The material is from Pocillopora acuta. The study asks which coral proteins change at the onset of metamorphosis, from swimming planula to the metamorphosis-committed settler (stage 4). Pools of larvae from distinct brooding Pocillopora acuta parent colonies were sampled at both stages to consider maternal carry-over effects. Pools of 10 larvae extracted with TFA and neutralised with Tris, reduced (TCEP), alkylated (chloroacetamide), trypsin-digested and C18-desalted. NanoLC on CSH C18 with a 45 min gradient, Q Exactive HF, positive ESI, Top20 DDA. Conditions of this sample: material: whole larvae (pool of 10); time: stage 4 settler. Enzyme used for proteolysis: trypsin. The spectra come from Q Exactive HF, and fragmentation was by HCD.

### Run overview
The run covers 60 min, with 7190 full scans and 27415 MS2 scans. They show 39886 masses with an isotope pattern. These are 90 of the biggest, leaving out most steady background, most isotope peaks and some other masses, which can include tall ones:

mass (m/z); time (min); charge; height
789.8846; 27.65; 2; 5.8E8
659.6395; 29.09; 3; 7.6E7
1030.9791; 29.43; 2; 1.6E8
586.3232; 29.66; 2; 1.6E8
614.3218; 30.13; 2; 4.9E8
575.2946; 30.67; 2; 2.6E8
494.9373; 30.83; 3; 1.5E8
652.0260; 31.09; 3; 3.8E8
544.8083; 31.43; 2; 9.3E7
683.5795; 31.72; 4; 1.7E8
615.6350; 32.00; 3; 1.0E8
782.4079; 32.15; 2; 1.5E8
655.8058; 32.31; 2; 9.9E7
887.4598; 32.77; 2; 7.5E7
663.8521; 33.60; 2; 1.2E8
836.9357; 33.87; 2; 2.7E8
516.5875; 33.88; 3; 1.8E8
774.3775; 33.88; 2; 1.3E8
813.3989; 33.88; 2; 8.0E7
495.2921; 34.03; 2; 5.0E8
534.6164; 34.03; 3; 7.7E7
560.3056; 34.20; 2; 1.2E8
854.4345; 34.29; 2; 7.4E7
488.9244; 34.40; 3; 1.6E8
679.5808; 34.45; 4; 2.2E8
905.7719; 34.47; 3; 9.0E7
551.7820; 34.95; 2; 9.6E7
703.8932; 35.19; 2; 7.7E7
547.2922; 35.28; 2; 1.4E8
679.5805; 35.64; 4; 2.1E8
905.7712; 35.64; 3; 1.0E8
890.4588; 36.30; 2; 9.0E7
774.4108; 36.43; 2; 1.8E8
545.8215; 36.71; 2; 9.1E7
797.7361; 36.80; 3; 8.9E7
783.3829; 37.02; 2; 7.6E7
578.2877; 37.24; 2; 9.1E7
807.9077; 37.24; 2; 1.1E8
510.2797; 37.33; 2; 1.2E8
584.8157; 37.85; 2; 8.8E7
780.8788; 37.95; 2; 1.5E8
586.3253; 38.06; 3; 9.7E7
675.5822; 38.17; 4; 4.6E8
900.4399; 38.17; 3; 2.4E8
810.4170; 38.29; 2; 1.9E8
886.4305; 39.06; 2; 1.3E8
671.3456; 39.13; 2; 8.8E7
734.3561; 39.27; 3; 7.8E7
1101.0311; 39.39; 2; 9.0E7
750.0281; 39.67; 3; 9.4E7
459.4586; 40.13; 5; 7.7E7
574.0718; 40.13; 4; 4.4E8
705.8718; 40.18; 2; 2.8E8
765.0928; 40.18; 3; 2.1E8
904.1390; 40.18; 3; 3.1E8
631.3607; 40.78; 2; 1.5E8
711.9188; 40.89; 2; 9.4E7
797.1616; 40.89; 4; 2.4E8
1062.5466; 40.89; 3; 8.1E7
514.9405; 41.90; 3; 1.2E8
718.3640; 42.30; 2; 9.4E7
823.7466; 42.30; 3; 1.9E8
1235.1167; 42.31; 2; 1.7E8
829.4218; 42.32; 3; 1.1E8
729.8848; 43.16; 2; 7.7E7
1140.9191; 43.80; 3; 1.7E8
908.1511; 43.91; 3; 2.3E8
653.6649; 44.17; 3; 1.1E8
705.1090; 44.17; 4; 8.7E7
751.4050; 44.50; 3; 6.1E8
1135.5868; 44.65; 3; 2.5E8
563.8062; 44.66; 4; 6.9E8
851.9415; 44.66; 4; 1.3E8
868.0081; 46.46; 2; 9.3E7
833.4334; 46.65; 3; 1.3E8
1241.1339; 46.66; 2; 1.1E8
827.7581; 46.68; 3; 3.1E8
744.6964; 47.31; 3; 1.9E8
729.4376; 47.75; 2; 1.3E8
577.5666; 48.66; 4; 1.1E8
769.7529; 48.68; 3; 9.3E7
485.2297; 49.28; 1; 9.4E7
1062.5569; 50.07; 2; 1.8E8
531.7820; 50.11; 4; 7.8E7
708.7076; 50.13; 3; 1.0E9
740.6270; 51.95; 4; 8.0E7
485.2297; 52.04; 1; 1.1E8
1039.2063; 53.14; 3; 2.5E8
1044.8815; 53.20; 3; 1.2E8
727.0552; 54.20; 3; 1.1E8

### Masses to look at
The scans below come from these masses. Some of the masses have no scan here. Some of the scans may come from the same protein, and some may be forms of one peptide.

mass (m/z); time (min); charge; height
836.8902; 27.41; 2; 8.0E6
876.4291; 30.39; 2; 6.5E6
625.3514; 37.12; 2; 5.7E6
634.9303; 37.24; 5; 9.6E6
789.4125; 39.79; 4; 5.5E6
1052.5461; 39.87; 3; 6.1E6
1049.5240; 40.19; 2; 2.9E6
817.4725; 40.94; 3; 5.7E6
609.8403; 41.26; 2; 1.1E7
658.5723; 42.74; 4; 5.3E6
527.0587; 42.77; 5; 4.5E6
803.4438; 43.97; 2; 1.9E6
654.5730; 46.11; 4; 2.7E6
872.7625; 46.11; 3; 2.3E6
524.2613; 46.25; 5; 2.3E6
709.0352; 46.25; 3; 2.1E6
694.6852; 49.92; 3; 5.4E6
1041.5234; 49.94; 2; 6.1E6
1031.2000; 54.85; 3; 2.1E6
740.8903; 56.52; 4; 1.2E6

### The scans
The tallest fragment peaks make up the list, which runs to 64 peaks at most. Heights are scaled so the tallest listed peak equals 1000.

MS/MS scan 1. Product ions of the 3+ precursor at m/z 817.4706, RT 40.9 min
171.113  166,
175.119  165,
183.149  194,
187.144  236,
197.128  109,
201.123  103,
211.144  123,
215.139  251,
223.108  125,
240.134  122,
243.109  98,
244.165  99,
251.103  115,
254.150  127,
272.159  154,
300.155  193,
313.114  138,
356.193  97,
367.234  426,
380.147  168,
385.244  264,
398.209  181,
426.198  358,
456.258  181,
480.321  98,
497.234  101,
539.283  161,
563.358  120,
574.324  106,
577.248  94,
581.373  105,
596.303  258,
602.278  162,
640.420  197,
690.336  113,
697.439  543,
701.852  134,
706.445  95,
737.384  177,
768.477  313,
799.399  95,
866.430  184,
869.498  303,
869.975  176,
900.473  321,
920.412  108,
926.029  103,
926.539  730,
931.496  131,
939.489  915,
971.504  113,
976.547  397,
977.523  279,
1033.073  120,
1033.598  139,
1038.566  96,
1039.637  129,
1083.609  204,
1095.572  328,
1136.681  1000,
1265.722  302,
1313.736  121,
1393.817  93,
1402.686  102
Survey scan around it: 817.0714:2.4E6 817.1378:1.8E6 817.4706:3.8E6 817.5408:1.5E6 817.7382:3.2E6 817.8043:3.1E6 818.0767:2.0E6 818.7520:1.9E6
Top hit: LGITITISQEKEPLGTAGPLALAR with an M+1 precursor, very strong, 99%
Peak annotations: 175.119 (y1) | 640.420 (y6) | 697.439 (y7) | 768.477 (y8) | 926.539 (y10) | 1039.637 (y11) | 1136.681 (y12) | 1265.722 (y13) | 1393.817 (y14) | 926.029 (y18 2+) | 976.547 (y19 2+) | 1033.073 (y20 2+) | 1083.609 (y21 2+) | 171.113 (b2) | 385.244 (b4) | 1313.736 (b12) | 367.234 (b4-H2O) | 480.321 (b5-H2O) | 581.373 (b6-H2O) | 183.149 (int. PL-CO) | 187.144 (int. IT-CO) | 197.128 (int. IT-H2O) | 201.123 (int. IS) | 211.144 (int. PL) | 215.139 (int. IT) | 254.150 (int. GIT-H2O) | 272.159 (int. GIT)

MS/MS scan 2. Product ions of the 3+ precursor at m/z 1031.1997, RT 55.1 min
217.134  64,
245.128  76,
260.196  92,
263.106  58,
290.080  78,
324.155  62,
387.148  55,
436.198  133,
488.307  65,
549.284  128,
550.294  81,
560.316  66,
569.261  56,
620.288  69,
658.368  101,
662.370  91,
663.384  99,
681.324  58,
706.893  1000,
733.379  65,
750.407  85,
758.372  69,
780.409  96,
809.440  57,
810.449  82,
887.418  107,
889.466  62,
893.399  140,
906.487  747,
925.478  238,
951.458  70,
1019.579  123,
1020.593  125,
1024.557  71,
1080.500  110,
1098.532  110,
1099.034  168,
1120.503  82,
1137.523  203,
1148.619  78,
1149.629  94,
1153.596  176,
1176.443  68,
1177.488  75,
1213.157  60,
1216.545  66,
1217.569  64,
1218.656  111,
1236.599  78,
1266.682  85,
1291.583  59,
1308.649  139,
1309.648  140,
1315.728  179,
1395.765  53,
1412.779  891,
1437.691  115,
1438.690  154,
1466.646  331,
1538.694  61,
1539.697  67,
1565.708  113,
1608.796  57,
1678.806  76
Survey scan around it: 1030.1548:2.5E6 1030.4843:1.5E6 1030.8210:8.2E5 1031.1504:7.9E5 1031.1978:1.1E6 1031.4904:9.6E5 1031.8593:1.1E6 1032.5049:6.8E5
Top hit: VPSYLGYGNEGVDDVIPPGANLLFDVELK with an M+1 precursor, strong, 90%
Peak annotations: 260.196 (y2) | 488.307 (y4) | 750.407 (y6) | 1315.728 (y12) | 658.368 (y12 2+) | 1412.779 (y13) | 706.893 (y13 2+) | 560.316 (b5) | 951.458 (b9) | 1080.500 (b10) | 1137.523 (b11) | 1236.599 (b12) | 1466.646 (b14) | 1565.708 (b15) | 1678.806 (b16) | 733.379 (y6-NH3) | 1395.765 (y13-NH3) | 1120.503 (b11-NH3) | 387.148 (int. GVDD) | 681.324 (int. PSYLGY)

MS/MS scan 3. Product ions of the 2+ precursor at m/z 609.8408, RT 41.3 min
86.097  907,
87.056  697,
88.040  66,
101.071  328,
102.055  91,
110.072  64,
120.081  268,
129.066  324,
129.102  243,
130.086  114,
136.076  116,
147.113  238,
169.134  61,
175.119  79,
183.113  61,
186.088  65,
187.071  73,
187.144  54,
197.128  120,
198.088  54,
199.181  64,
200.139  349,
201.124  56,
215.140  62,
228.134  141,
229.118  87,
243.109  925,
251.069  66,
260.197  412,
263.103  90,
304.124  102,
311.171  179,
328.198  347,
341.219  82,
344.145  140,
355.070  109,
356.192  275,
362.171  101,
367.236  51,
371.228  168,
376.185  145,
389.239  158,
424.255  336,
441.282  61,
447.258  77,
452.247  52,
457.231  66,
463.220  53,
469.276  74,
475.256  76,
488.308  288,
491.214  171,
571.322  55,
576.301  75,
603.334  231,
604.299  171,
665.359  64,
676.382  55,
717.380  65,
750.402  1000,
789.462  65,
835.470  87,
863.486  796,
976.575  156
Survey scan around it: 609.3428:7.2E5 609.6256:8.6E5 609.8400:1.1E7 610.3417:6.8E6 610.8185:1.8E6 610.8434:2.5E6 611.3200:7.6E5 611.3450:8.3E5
Top hit: GANLLFDVELK, very strong, 99%
Peak annotations: 147.113 (y1) | 260.197 (y2) | 389.239 (y3) | 488.308 (y4) | 603.334 (y5) | 750.402 (y6) | 863.486 (y7) | 976.575 (y8) | 129.066 (b2) | 243.109 (b3) | 356.192 (b4) | 469.276 (b5) | 129.102 (y1-H2O) | 130.086 (y1-NH3) | 371.228 (y3-H2O) | 452.247 (b5-NH3) | 101.071 (a2) | 328.198 (a4) | 441.282 (a5) | 186.088 (int. AN) | 200.139 (int. NL-CO) | 201.124 (int. VE-CO) | 228.134 (int. NL) | 229.118 (int. VE) | 263.103 (int. FD) | 341.219 (int. NLL) | 344.145 (int. DVE) | 362.171 (int. FDV) | 376.185 (int. LFD) | 457.231 (int. DVEL) | 475.256 (int. LFDV) | 491.214 (int. FDVE) | 86.097 (imm. L/I) | 87.056 (imm. N) | 88.040 (imm. D) | 102.055 (imm. E) | 120.081 (imm. F)

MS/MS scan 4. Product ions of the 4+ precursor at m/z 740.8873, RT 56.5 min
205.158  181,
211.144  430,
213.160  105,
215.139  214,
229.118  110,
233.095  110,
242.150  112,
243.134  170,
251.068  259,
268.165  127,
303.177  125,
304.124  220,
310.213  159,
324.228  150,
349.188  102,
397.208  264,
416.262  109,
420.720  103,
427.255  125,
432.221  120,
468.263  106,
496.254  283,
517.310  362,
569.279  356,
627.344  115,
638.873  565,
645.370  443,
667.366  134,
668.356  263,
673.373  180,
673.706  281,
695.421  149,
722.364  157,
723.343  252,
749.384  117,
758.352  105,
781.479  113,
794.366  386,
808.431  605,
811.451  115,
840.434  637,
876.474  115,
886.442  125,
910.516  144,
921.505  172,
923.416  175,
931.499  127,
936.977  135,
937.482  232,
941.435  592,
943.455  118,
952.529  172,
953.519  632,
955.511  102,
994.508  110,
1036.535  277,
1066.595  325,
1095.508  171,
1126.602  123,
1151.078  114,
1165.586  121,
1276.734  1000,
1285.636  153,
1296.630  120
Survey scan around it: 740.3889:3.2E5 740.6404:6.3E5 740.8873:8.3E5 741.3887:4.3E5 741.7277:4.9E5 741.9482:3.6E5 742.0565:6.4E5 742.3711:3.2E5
Top hit: DSDKPPPGFPGLETMLPLLLTAVHQER with an M+2 precursor, strong, 90%
Peak annotations: 432.221 (y3) | 569.279 (y4) | 668.356 (y5) | 840.434 (y7) | 420.720 (y7 2+) | 953.519 (y8) | 1066.595 (y9) | 1276.734 (y11) | 638.873 (y11 2+) | 695.421 (y12 2+) | 811.451 (y14 2+) | 673.373 (y18 3+) | 794.366 (b8) | 941.435 (b9) | 1095.508 (b11) | 722.364 (y6-NH3) | 468.263 (y8-H2O 2+) | 952.529 (y17-NH3 2+) | 923.416 (b9-H2O) | 994.508 (b19-H2O 2+) | 211.144 (int. LP) | 215.139 (int. LT) | 233.095 (int. TM) | 243.134 (int. LE) | 268.165 (int. PGL) | 324.228 (int. LPL) | 349.188 (int. PPPG) | 397.208 (int. PGLE) | 496.254 (int. PPPGF) | 673.706 (y18 3+ M+1)

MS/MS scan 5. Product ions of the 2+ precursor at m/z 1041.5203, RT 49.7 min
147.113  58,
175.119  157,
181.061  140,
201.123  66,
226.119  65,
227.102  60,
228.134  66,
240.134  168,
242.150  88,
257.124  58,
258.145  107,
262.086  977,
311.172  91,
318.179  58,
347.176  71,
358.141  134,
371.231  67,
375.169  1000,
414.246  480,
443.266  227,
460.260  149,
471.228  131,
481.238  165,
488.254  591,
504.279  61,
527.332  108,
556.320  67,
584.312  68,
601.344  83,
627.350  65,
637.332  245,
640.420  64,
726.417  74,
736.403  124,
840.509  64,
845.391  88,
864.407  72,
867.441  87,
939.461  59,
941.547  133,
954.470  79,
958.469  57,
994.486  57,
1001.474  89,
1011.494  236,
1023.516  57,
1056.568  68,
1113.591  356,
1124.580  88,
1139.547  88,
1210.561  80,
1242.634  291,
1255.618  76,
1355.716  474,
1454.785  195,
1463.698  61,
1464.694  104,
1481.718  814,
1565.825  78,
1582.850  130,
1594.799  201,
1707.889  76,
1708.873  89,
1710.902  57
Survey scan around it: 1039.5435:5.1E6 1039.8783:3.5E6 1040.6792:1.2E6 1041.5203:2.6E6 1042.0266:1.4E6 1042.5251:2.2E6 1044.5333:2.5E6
Top hit: NM(ox)IILPEMIGSMVGVYNGK, very strong, 99%
Peak annotations: 147.113 (y1) | 318.179 (y3) | 481.238 (y4) | 637.332 (y6) | 736.403 (y7) | 867.441 (y8) | 954.470 (y9) | 1011.494 (y10) | 1124.580 (y11) | 1255.618 (y12) | 1481.718 (y14) | 1594.799 (y15) | 1707.889 (y16) | 262.086 (b2) | 375.169 (b3) | 488.254 (b4) | 601.344 (b5) | 958.469 (b8) | 1463.698 (y14-H2O) | 1464.694 (y14-NH3) | 311.172 (b3-CH4SO) | 358.141 (b3-NH3) | 471.228 (b4-NH3) | 584.312 (b5-NH3) | 347.176 (a3) | 460.260 (a4) | 227.102 (int. PE) | 240.134 (int. IGS-H2O) | 258.145 (int. IGS)

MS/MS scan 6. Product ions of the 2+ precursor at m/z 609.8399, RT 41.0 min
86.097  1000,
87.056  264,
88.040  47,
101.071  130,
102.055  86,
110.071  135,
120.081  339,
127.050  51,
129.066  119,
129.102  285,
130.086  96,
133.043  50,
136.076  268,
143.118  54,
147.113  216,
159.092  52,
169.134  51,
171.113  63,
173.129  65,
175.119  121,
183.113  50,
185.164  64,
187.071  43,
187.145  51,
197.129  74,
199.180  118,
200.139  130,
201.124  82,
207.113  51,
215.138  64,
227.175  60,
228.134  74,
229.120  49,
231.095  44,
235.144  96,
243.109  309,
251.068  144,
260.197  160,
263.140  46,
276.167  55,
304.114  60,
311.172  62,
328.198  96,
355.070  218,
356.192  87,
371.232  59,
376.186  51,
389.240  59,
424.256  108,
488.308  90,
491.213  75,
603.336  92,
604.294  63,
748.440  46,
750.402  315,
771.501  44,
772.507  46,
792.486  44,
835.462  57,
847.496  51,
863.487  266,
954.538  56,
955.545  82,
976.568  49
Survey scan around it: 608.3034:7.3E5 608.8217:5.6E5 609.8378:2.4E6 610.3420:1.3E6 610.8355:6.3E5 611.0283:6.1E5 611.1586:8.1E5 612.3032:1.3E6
The same precursor as scan 3 and at about the same time. The peaks in common include that scan's y1, y2, y3, y4, y5, y6, y7 and y8.
Top hit: GANLLFDVELK, very strong, 99%
Peak annotations: 147.113 (y1) | 260.197 (y2) | 389.240 (y3) | 488.308 (y4) | 603.336 (y5) | 750.402 (y6) | 863.487 (y7) | 976.568 (y8) | 129.066 (b2) | 243.109 (b3) | 356.192 (b4) | 129.102 (y1-H2O) | 130.086 (y1-NH3) | 371.232 (y3-H2O) | 101.071 (a2) | 328.198 (a4) | 199.180 (int. LL-CO) | 200.139 (int. NL-CO) | 201.124 (int. VE-CO) | 227.175 (int. LL) | 228.134 (int. NL) | 229.120 (int. VE) | 376.186 (int. LFD) | 491.213 (int. FDVE) | 86.097 (imm. L/I) | 87.056 (imm. N) | 88.040 (imm. D) | 102.055 (imm. E) | 120.081 (imm. F)

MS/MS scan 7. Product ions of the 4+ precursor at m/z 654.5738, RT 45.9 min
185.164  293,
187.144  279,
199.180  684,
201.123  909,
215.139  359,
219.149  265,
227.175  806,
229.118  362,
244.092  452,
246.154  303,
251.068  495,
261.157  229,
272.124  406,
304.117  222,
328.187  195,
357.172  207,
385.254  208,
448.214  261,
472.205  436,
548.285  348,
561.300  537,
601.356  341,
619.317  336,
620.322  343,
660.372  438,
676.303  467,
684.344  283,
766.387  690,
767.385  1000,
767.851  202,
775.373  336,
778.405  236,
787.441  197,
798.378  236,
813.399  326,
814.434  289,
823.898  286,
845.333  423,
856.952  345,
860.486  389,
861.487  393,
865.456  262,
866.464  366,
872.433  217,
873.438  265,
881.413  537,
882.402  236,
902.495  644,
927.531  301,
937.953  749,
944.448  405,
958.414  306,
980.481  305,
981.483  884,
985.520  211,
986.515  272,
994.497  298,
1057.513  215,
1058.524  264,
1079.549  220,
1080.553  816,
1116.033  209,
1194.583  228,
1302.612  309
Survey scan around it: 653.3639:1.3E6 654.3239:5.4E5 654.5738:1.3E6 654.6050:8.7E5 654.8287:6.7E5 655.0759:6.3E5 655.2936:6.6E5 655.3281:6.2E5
Top hit: GVDLDQLLDLSHDHLMELVHC(cam)R, very strong, 99%
Peak annotations: 472.205 (y3) | 813.399 (y6) | 944.448 (y7) | 1057.513 (y8) | 1194.583 (y9) | 823.898 (y13 2+) | 881.413 (y14 2+) | 937.953 (y15 2+) | 994.497 (y16 2+) | 1058.524 (y17 2+) | 1116.033 (y18 2+) | 272.124 (b3) | 872.433 (parent 3+)

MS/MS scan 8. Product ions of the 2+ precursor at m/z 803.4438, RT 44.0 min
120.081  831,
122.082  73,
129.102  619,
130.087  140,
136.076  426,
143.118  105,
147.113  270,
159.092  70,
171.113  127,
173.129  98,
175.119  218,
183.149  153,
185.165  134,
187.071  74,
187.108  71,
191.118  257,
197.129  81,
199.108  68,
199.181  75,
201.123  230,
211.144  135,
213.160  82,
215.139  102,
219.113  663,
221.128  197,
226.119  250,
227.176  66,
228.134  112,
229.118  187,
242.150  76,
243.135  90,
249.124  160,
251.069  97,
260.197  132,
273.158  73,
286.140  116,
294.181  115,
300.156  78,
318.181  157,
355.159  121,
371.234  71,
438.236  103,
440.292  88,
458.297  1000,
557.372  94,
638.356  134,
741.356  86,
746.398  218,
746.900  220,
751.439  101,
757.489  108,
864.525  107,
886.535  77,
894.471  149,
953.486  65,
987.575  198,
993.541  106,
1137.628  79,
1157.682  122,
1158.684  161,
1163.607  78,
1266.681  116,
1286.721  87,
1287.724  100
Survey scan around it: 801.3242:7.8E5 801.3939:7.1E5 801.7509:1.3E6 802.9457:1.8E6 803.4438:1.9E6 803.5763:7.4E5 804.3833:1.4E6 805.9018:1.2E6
Top hit: IPQEC(cam)ILLSIGSFK with an M+1 precursor, very strong, 99%
Peak annotations: 147.113 (y1) | 294.181 (y2) | 438.236 (y4) | 638.356 (y6) | 751.439 (y7) | 864.525 (y8) | 1137.628 (y10) | 1266.681 (y11) | 746.398 (y13 2+) | 211.144 (b2) | 741.356 (b6) | 129.102 (y1-H2O) | 130.087 (y1-NH3) | 183.149 (a2) | 355.159 (int. PQE) | 120.081 (imm. F) | 746.900 (y13 2+ M+1)

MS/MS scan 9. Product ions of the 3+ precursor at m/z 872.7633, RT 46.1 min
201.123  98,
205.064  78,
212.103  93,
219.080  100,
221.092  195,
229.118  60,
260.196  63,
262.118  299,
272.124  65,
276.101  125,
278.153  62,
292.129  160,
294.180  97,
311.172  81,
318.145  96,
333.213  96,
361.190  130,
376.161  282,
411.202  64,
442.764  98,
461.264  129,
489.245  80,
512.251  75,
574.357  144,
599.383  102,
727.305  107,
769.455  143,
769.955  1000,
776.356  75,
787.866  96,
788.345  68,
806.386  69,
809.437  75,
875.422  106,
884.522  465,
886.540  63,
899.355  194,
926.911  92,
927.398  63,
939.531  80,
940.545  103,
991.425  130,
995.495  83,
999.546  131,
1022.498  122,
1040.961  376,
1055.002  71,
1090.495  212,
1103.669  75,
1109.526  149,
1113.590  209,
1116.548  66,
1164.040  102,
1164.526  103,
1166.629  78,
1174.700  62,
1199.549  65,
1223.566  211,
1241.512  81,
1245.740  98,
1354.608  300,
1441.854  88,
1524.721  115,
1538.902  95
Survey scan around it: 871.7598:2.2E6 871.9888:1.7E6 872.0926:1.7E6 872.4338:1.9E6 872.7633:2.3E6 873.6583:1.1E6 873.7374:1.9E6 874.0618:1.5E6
Top hit: unassigned

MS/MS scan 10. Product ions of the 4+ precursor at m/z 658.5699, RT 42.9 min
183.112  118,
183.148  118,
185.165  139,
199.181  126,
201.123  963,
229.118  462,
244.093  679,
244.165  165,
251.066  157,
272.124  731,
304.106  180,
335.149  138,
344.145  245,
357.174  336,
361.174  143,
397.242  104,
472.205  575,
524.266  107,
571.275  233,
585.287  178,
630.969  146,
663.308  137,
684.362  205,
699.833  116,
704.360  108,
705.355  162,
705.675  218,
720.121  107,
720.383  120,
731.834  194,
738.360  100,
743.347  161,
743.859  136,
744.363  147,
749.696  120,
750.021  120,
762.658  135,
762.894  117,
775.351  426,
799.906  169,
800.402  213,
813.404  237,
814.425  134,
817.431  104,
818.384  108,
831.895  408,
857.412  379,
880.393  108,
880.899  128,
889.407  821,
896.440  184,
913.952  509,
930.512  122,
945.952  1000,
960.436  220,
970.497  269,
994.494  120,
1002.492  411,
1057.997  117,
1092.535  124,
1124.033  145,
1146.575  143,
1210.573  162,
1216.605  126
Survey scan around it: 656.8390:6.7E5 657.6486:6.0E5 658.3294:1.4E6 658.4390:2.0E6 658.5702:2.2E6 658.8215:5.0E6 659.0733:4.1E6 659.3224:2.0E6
Against scan 7, this peptide measures about 15.98 Da heavier. Shared peaks include scan 7's b3, y3 and y6. Moved by the same mass, divided by the ion's charge: that scan's y7 to 960.436, y9 to 1210.573, y13 2+ to 831.895, y14 2+ to 889.407, y15 2+ to 945.952.
Top hit: GVDLDQLLDLSHDHLM(ox)ELVHC(cam)R, very strong, 99%
Peak annotations: 335.149 (y2) | 472.205 (y3) | 571.275 (y4) | 684.362 (y5) | 813.404 (y6) | 960.436 (y7) | 1210.573 (y9) | 663.308 (y10 2+) | 731.834 (y11 2+) | 775.351 (y12 2+) | 831.895 (y13 2+) | 889.407 (y14 2+) | 945.952 (y15 2+) | 630.969 (y15 3+) | 1002.492 (y16 2+) | 1124.033 (y18 2+) | 749.696 (y18 3+) | 272.124 (b3) | 896.440 (y7-CH4SO) | 1146.575 (y9-CH4SO) | 699.833 (y11-CH4SO 2+) | 857.412 (y14-CH4SO 2+) | 880.393 (y14-H2O 2+) | 880.899 (y14-NH3 2+) | 913.952 (y15-CH4SO 2+) | 970.497 (y16-CH4SO 2+) | 1057.997 (y17-NH3 2+) | 183.112 (int. LS-H2O) | 201.123 (int. LS) | 229.118 (int. DL) | 244.093 (int. DQ) | 344.145 (int. DLD) | 357.174 (int. LDQ)

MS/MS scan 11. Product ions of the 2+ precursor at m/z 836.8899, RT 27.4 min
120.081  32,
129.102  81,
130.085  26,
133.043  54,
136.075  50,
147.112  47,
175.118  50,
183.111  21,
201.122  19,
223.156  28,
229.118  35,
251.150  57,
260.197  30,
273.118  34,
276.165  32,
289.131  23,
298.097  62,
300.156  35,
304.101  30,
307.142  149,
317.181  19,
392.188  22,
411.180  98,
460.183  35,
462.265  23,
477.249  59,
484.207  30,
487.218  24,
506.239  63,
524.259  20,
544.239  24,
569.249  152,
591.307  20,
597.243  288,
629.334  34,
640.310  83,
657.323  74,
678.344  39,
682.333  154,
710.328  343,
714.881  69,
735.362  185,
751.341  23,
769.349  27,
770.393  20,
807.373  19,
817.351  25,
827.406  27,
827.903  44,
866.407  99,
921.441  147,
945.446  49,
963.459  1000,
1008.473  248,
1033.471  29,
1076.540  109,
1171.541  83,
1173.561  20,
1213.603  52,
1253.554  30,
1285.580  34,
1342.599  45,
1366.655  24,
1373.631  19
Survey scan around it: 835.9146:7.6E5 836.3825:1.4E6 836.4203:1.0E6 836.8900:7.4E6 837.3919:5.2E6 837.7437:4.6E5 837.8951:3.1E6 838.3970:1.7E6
Top hit: LDTGNYSWGSESVTR with an M+1 precursor, strong, 90%
Peak annotations: 175.118 (y1) | 276.165 (y2) | 462.265 (y4) | 591.307 (y5) | 678.344 (y6) | 735.362 (y7) | 921.441 (y8) | 1008.473 (y9) | 1171.541 (y10) | 1285.580 (y11) | 1342.599 (y12) | 229.118 (b2) | 484.207 (b5-NH3) | 201.122 (a2) | 273.118 (int. TGN) | 460.183 (int. WGSE) | 136.075 (imm. Y)

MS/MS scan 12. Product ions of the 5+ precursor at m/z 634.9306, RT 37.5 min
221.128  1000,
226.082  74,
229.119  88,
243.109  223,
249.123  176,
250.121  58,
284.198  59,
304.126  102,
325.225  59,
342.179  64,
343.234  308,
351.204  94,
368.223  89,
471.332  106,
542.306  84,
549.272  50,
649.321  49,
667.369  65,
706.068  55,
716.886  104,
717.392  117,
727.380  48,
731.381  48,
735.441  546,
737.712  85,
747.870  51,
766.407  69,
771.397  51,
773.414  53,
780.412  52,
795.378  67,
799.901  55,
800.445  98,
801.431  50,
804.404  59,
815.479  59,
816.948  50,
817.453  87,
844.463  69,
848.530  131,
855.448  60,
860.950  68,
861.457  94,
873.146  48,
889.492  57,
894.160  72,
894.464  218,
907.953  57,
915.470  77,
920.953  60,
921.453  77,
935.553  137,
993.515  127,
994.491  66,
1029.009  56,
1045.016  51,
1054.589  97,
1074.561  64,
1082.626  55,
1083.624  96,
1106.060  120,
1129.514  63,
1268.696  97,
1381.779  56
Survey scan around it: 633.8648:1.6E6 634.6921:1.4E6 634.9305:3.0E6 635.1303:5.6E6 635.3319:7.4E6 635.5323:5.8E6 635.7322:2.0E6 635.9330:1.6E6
Top hit: TFNQVEIKPEM(ox)VGHYLGEFSITYKPVK, strong, 90%
Peak annotations: 343.234 (y3) | 471.332 (y4) | 735.441 (y6) | 368.223 (y6 2+) | 848.530 (y7) | 935.553 (y8) | 1082.626 (y9) | 1268.696 (y11) | 1381.779 (y12) | 1106.060 (y19 2+) | 737.712 (y19 3+) | 780.412 (y20 3+) | 249.123 (b2) | 1045.016 (b18 2+) | 325.225 (y3-H2O) | 860.950 (y15-H2O 2+) | 861.457 (y15-NH3 2+) | 221.128 (a2) | 229.119 (int. VE) | 243.109 (int. NQ) | 342.179 (int. NQV)

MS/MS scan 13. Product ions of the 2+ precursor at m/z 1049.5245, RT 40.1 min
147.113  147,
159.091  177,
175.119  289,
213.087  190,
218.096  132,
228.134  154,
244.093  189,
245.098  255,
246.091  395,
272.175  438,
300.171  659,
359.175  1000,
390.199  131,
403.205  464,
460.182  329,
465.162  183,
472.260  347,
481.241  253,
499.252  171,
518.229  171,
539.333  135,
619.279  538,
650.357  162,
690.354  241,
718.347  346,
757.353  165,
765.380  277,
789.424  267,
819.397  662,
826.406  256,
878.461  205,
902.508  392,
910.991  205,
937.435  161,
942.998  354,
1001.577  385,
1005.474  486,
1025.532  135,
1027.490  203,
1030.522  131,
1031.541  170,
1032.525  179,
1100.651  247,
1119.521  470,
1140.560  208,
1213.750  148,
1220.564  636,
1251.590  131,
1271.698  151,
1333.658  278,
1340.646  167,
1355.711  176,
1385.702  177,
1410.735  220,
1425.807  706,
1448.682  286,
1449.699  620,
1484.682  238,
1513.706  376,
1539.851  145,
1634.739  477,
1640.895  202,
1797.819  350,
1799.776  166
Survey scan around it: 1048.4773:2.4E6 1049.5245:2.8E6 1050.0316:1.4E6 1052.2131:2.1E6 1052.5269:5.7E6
Compared with scan 5, the neutral mass is about 16.01 Da heavier. Shared peaks include scan 5's y1 and y4. Shifted by that mass: that scan's y10 to 1027.490.
Top hit: NMIILPEM(ox)IGSM(ox)VGVYNGK, strong, 90%
Peak annotations: 147.113 (y1) | 481.241 (y4) | 1027.490 (y10) | 1513.706 (y14) | 757.353 (y14 2+) | 246.091 (b2) | 359.175 (b3) | 472.260 (b4) | 1449.699 (y14-CH4SO) | 218.096 (a2)

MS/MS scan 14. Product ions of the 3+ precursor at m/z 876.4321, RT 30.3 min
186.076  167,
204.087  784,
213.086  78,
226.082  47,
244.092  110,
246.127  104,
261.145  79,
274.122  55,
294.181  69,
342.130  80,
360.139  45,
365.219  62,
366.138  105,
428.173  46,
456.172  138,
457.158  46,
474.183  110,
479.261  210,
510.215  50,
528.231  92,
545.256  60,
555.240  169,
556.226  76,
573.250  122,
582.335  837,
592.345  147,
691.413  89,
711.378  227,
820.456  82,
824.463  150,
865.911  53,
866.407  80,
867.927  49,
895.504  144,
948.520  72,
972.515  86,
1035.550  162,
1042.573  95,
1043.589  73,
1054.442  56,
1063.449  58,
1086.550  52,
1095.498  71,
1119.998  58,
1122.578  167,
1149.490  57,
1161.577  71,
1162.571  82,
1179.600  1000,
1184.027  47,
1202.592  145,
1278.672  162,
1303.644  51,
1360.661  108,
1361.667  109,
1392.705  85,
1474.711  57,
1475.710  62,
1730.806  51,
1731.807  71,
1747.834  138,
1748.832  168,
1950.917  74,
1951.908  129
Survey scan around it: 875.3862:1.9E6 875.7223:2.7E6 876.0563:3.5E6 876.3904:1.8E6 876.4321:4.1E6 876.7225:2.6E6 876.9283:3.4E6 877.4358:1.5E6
Top hit: not identified

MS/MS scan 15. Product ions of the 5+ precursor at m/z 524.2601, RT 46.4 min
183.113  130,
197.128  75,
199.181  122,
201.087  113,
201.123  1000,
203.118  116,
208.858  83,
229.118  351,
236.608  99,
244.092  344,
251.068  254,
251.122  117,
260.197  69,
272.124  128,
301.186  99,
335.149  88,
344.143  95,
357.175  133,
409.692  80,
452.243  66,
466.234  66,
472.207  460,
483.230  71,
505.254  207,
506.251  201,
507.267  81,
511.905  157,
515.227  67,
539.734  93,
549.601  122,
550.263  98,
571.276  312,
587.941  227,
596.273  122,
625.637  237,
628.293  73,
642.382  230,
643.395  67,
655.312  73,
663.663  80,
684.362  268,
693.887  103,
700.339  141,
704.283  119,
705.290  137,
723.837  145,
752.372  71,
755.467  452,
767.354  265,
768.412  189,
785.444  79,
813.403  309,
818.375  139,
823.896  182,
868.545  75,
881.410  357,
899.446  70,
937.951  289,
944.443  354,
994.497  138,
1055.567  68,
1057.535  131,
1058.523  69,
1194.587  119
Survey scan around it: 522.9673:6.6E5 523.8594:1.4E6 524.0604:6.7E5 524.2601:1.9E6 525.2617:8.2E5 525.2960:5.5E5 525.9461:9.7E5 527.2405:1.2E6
Top hit: GVDLDQLLDLSHDHLMELVHC(cam)R with an M+2 precursor, very strong, 99%
Peak annotations: 335.149 (y2) | 472.207 (y3) | 236.608 (y3 2+) | 571.276 (y4) | 684.362 (y5) | 813.403 (y6) | 944.443 (y7) | 1057.535 (y8) | 1194.587 (y9) | 655.312 (y10 2+) | 723.837 (y11 2+) | 767.354 (y12 2+) | 511.905 (y12 3+) | 823.896 (y13 2+) | 549.601 (y13 3+) | 881.410 (y14 2+) | 587.941 (y14 3+) | 937.951 (y15 2+) | 625.637 (y15 3+) | 994.497 (y16 2+) | 1058.523 (y17 2+) | 272.124 (b3) | 628.293 (b6) | 183.113 (int. LS-H2O) | 201.123 (int. LS) | 229.118 (int. DL) | 244.092 (int. DQ) | 344.143 (int. DLD) | 357.175 (int. LDQ)

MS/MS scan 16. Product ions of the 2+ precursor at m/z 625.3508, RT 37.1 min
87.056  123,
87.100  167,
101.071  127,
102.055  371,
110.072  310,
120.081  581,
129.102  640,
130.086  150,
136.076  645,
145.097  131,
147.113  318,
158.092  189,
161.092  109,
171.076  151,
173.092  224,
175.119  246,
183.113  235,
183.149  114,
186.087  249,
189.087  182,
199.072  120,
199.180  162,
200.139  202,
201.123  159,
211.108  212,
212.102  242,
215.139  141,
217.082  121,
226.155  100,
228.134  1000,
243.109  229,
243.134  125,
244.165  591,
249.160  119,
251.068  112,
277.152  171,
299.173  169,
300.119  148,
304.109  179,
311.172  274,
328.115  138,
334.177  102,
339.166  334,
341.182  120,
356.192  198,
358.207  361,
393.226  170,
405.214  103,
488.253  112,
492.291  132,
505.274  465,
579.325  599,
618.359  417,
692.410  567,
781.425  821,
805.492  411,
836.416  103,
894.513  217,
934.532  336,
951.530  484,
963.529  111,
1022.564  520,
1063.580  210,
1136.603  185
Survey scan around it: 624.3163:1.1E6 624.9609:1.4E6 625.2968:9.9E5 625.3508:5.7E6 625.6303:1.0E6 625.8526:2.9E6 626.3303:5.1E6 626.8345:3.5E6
Top hit: INAGLYIFNPK, very strong, 99%
Peak annotations: 147.113 (y1) | 244.165 (y2) | 358.207 (y3) | 505.274 (y4) | 618.359 (y5) | 781.425 (y6) | 894.513 (y7) | 951.530 (y8) | 1022.564 (y9) | 1136.603 (y10) | 228.134 (b2) | 299.173 (b3) | 356.192 (b4) | 129.102 (y1-H2O) | 130.086 (y1-NH3) | 226.155 (y2-H2O) | 341.182 (y3-NH3) | 488.253 (y4-NH3) | 211.108 (b2-NH3) | 339.166 (b4-NH3) | 200.139 (a2) | 158.092 (int. NA-CO) | 186.087 (int. NA) | 212.102 (int. NP) | 243.109 (int. NAG) | 249.160 (int. LY-CO) | 277.152 (int. LY) | 334.177 (int. GLY) | 405.214 (int. AGLY) | 87.056 (imm. N) | 120.081 (imm. F) | 136.076 (imm. Y)
Further peaks fit a co-eluting peptide: TSEELLSVAFR (2+), giving 175.119 (y1) | 189.087 (b2) | 393.226 (y3) | 492.291 (y4) | 579.325 (y5) | 692.410 (y6) | 805.492 (y7) | 934.532 (y8) | 1063.580 (y9)

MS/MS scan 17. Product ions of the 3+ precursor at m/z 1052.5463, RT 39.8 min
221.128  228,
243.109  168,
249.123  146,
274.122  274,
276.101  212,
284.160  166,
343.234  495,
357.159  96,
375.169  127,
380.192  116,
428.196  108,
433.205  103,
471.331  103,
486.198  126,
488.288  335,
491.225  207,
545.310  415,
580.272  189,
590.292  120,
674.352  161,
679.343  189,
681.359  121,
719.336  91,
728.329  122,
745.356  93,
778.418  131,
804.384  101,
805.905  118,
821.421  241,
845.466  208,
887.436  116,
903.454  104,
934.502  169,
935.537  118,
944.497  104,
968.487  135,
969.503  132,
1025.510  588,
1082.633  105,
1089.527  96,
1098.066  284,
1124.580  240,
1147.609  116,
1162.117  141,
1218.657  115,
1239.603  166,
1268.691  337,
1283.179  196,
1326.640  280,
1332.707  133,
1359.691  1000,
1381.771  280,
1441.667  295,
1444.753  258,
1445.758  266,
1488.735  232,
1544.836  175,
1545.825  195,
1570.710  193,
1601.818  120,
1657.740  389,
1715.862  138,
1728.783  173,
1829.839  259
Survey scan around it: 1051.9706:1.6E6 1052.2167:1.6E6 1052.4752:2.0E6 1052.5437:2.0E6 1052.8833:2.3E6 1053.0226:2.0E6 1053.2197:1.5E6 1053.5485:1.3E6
Top hit: TFNQVEIKPEMVGHYLGEFSITYKPVK with an M+1 precursor, strong, 90%
Peak annotations: 343.234 (y3) | 471.331 (y4) | 1082.633 (y9) | 1268.691 (y11) | 1381.771 (y12) | 1544.836 (y13) | 1098.066 (y19 2+) | 1162.117 (y20 2+) | 1218.657 (y21 2+) | 1283.179 (y22 2+) | 1332.707 (y23 2+) | 249.123 (b2) | 491.225 (b4) | 590.292 (b5) | 719.336 (b6) | 805.905 (b14 2+) | 887.436 (b15 2+) | 1444.753 (y25-H2O 2+) | 221.128 (a2) | 488.288 (int. YKPV)

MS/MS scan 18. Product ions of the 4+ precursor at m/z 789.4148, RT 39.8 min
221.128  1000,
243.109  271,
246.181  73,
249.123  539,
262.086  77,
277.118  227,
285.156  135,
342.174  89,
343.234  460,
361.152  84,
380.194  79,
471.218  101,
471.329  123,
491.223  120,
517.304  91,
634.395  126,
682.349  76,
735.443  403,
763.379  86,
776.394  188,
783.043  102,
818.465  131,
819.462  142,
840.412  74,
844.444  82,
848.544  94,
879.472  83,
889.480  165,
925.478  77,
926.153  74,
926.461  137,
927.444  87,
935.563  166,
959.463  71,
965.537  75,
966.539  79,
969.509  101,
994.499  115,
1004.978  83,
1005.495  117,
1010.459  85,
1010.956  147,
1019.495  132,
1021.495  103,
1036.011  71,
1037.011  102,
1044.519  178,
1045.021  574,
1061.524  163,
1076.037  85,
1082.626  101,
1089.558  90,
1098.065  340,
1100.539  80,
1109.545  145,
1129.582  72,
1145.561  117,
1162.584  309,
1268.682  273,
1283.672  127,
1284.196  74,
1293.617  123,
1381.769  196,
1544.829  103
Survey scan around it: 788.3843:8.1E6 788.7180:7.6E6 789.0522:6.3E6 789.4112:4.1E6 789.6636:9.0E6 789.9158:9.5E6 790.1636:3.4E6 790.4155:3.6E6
Compared with scan 12, this peptide measures about 15.99 Da lighter. The peaks in common include that scan's b2, y3, y4, y6, y8, y9, y11 and y12. Moved by the same mass, divided by the ion's charge: that scan's b18 2+ to 1037.011, y19 2+ to 1098.065.
Top hit: TFNQVEIKPEMVGHYLGEFSITYKPVK, very strong, 99%
Peak annotations: 246.181 (y2) | 343.234 (y3) | 471.329 (y4) | 634.395 (y5) | 735.443 (y6) | 935.563 (y8) | 1082.626 (y9) | 1268.682 (y11) | 1381.769 (y12) | 1544.829 (y13) | 1098.065 (y19 2+) | 969.509 (y25 3+) | 249.123 (b2) | 491.223 (b4) | 1037.011 (b18 2+) | 1089.558 (y19-NH3 2+) | 221.128 (a2) | 243.109 (int. NQ) | 277.118 (int. EF) | 471.218 (int. NQVE)

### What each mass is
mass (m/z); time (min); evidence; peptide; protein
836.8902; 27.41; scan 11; LDTGNYSWGSESVTR with an M+1 precursor; -
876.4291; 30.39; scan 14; not assigned; -
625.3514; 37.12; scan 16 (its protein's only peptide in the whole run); INAGLYIFNPK; mannose-1-phosphate guanylyltransferase (A0AAU9XQS3) (rests on one peptide)
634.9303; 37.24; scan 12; TFNQVEIKPEM(ox)VGHYLGEFSITYKPVK; 40S ribosomal protein S15 (A0A3M6UR16)
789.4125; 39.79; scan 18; TFNQVEIKPEMVGHYLGEFSITYKPVK; 40S ribosomal protein S15 (A0A3M6UR16)
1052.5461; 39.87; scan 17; TFNQVEIKPEMVGHYLGEFSITYKPVK with an M+1 precursor; 40S ribosomal protein S15 (A0A3M6UR16)
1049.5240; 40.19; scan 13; NMIILPEM(ox)IGSM(ox)VGVYNGK; 40S ribosomal protein S15 (A0A3M6UR16)
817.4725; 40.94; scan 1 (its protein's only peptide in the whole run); LGITITISQEKEPLGTAGPLALAR with an M+1 precursor; mannose-1-phosphate guanylyltransferase (A0AAU9XQS3) (rests on one peptide)
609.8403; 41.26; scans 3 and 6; GANLLFDVELK; peptidylprolyl isomerase (A0A3M6UKZ7)
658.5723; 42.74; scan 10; GVDLDQLLDLSHDHLM(ox)ELVHC(cam)R; 40S ribosomal protein S15 (A0A3M6UR16)
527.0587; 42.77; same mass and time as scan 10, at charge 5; GVDLDQLLDLSHDHLM(ox)ELVHC(cam)R; 40S ribosomal protein S15 (A0A3M6UR16)
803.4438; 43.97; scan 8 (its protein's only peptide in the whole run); IPQEC(cam)ILLSIGSFK with an M+1 precursor; Aspartate carbamoyltransferase (A0AAU9WE67) (rests on one peptide)
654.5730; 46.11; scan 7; GVDLDQLLDLSHDHLMELVHC(cam)R; 40S ribosomal protein S15 (A0A3M6UR16)
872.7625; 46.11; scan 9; not assigned; -
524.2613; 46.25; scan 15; GVDLDQLLDLSHDHLMELVHC(cam)R with an M+2 precursor; 40S ribosomal protein S15 (A0A3M6UR16)
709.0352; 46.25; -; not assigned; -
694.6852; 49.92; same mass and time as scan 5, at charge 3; NM(ox)IILPEMIGSMVGVYNGK; 40S ribosomal protein S15 (A0A3M6UR16)
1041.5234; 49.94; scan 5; NM(ox)IILPEMIGSMVGVYNGK; 40S ribosomal protein S15 (A0A3M6UR16)
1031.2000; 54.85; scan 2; VPSYLGYGNEGVDDVIPPGANLLFDVELK with an M+1 precursor; peptidylprolyl isomerase (A0A3M6UKZ7)
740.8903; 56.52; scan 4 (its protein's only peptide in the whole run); DSDKPPPGFPGLETMLPLLLTAVHQER with an M+2 precursor; Aspartate carbamoyltransferase (A0AAU9WE67) (rests on one peptide)

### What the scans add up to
- Scans 1 and 16: 2 peptides of mannose-1-phosphate guanylyltransferase (PMEA_00027849, A0AAU9XQS3, Pocillopora meandrina). These scans cover residues 73-96 and 173-183 of its 355 residues.
- Scans 2, 3 and 6: 2 peptides of peptidylprolyl isomerase (pdam_00016920, A0A3M6UKZ7, Pocillopora damicornis). These scans cover residues 104-132 of its 217 residues.
- Scans 4 and 8: 2 peptides of Aspartate carbamoyltransferase (PMEA_00004008, A0AAU9WE67, Pocillopora meandrina). These scans cover residues 1345-1358 and 1729-1755 of its 2243 residues.
- Scans 5, 7, 10, 12, 13, 15, 17 and 18: 3 peptides of 40S ribosomal protein S15 (pdam_00010387, A0A3M6UR16, Pocillopora damicornis). These scans cover residues 19-40 and 82-127 of its 145 residues.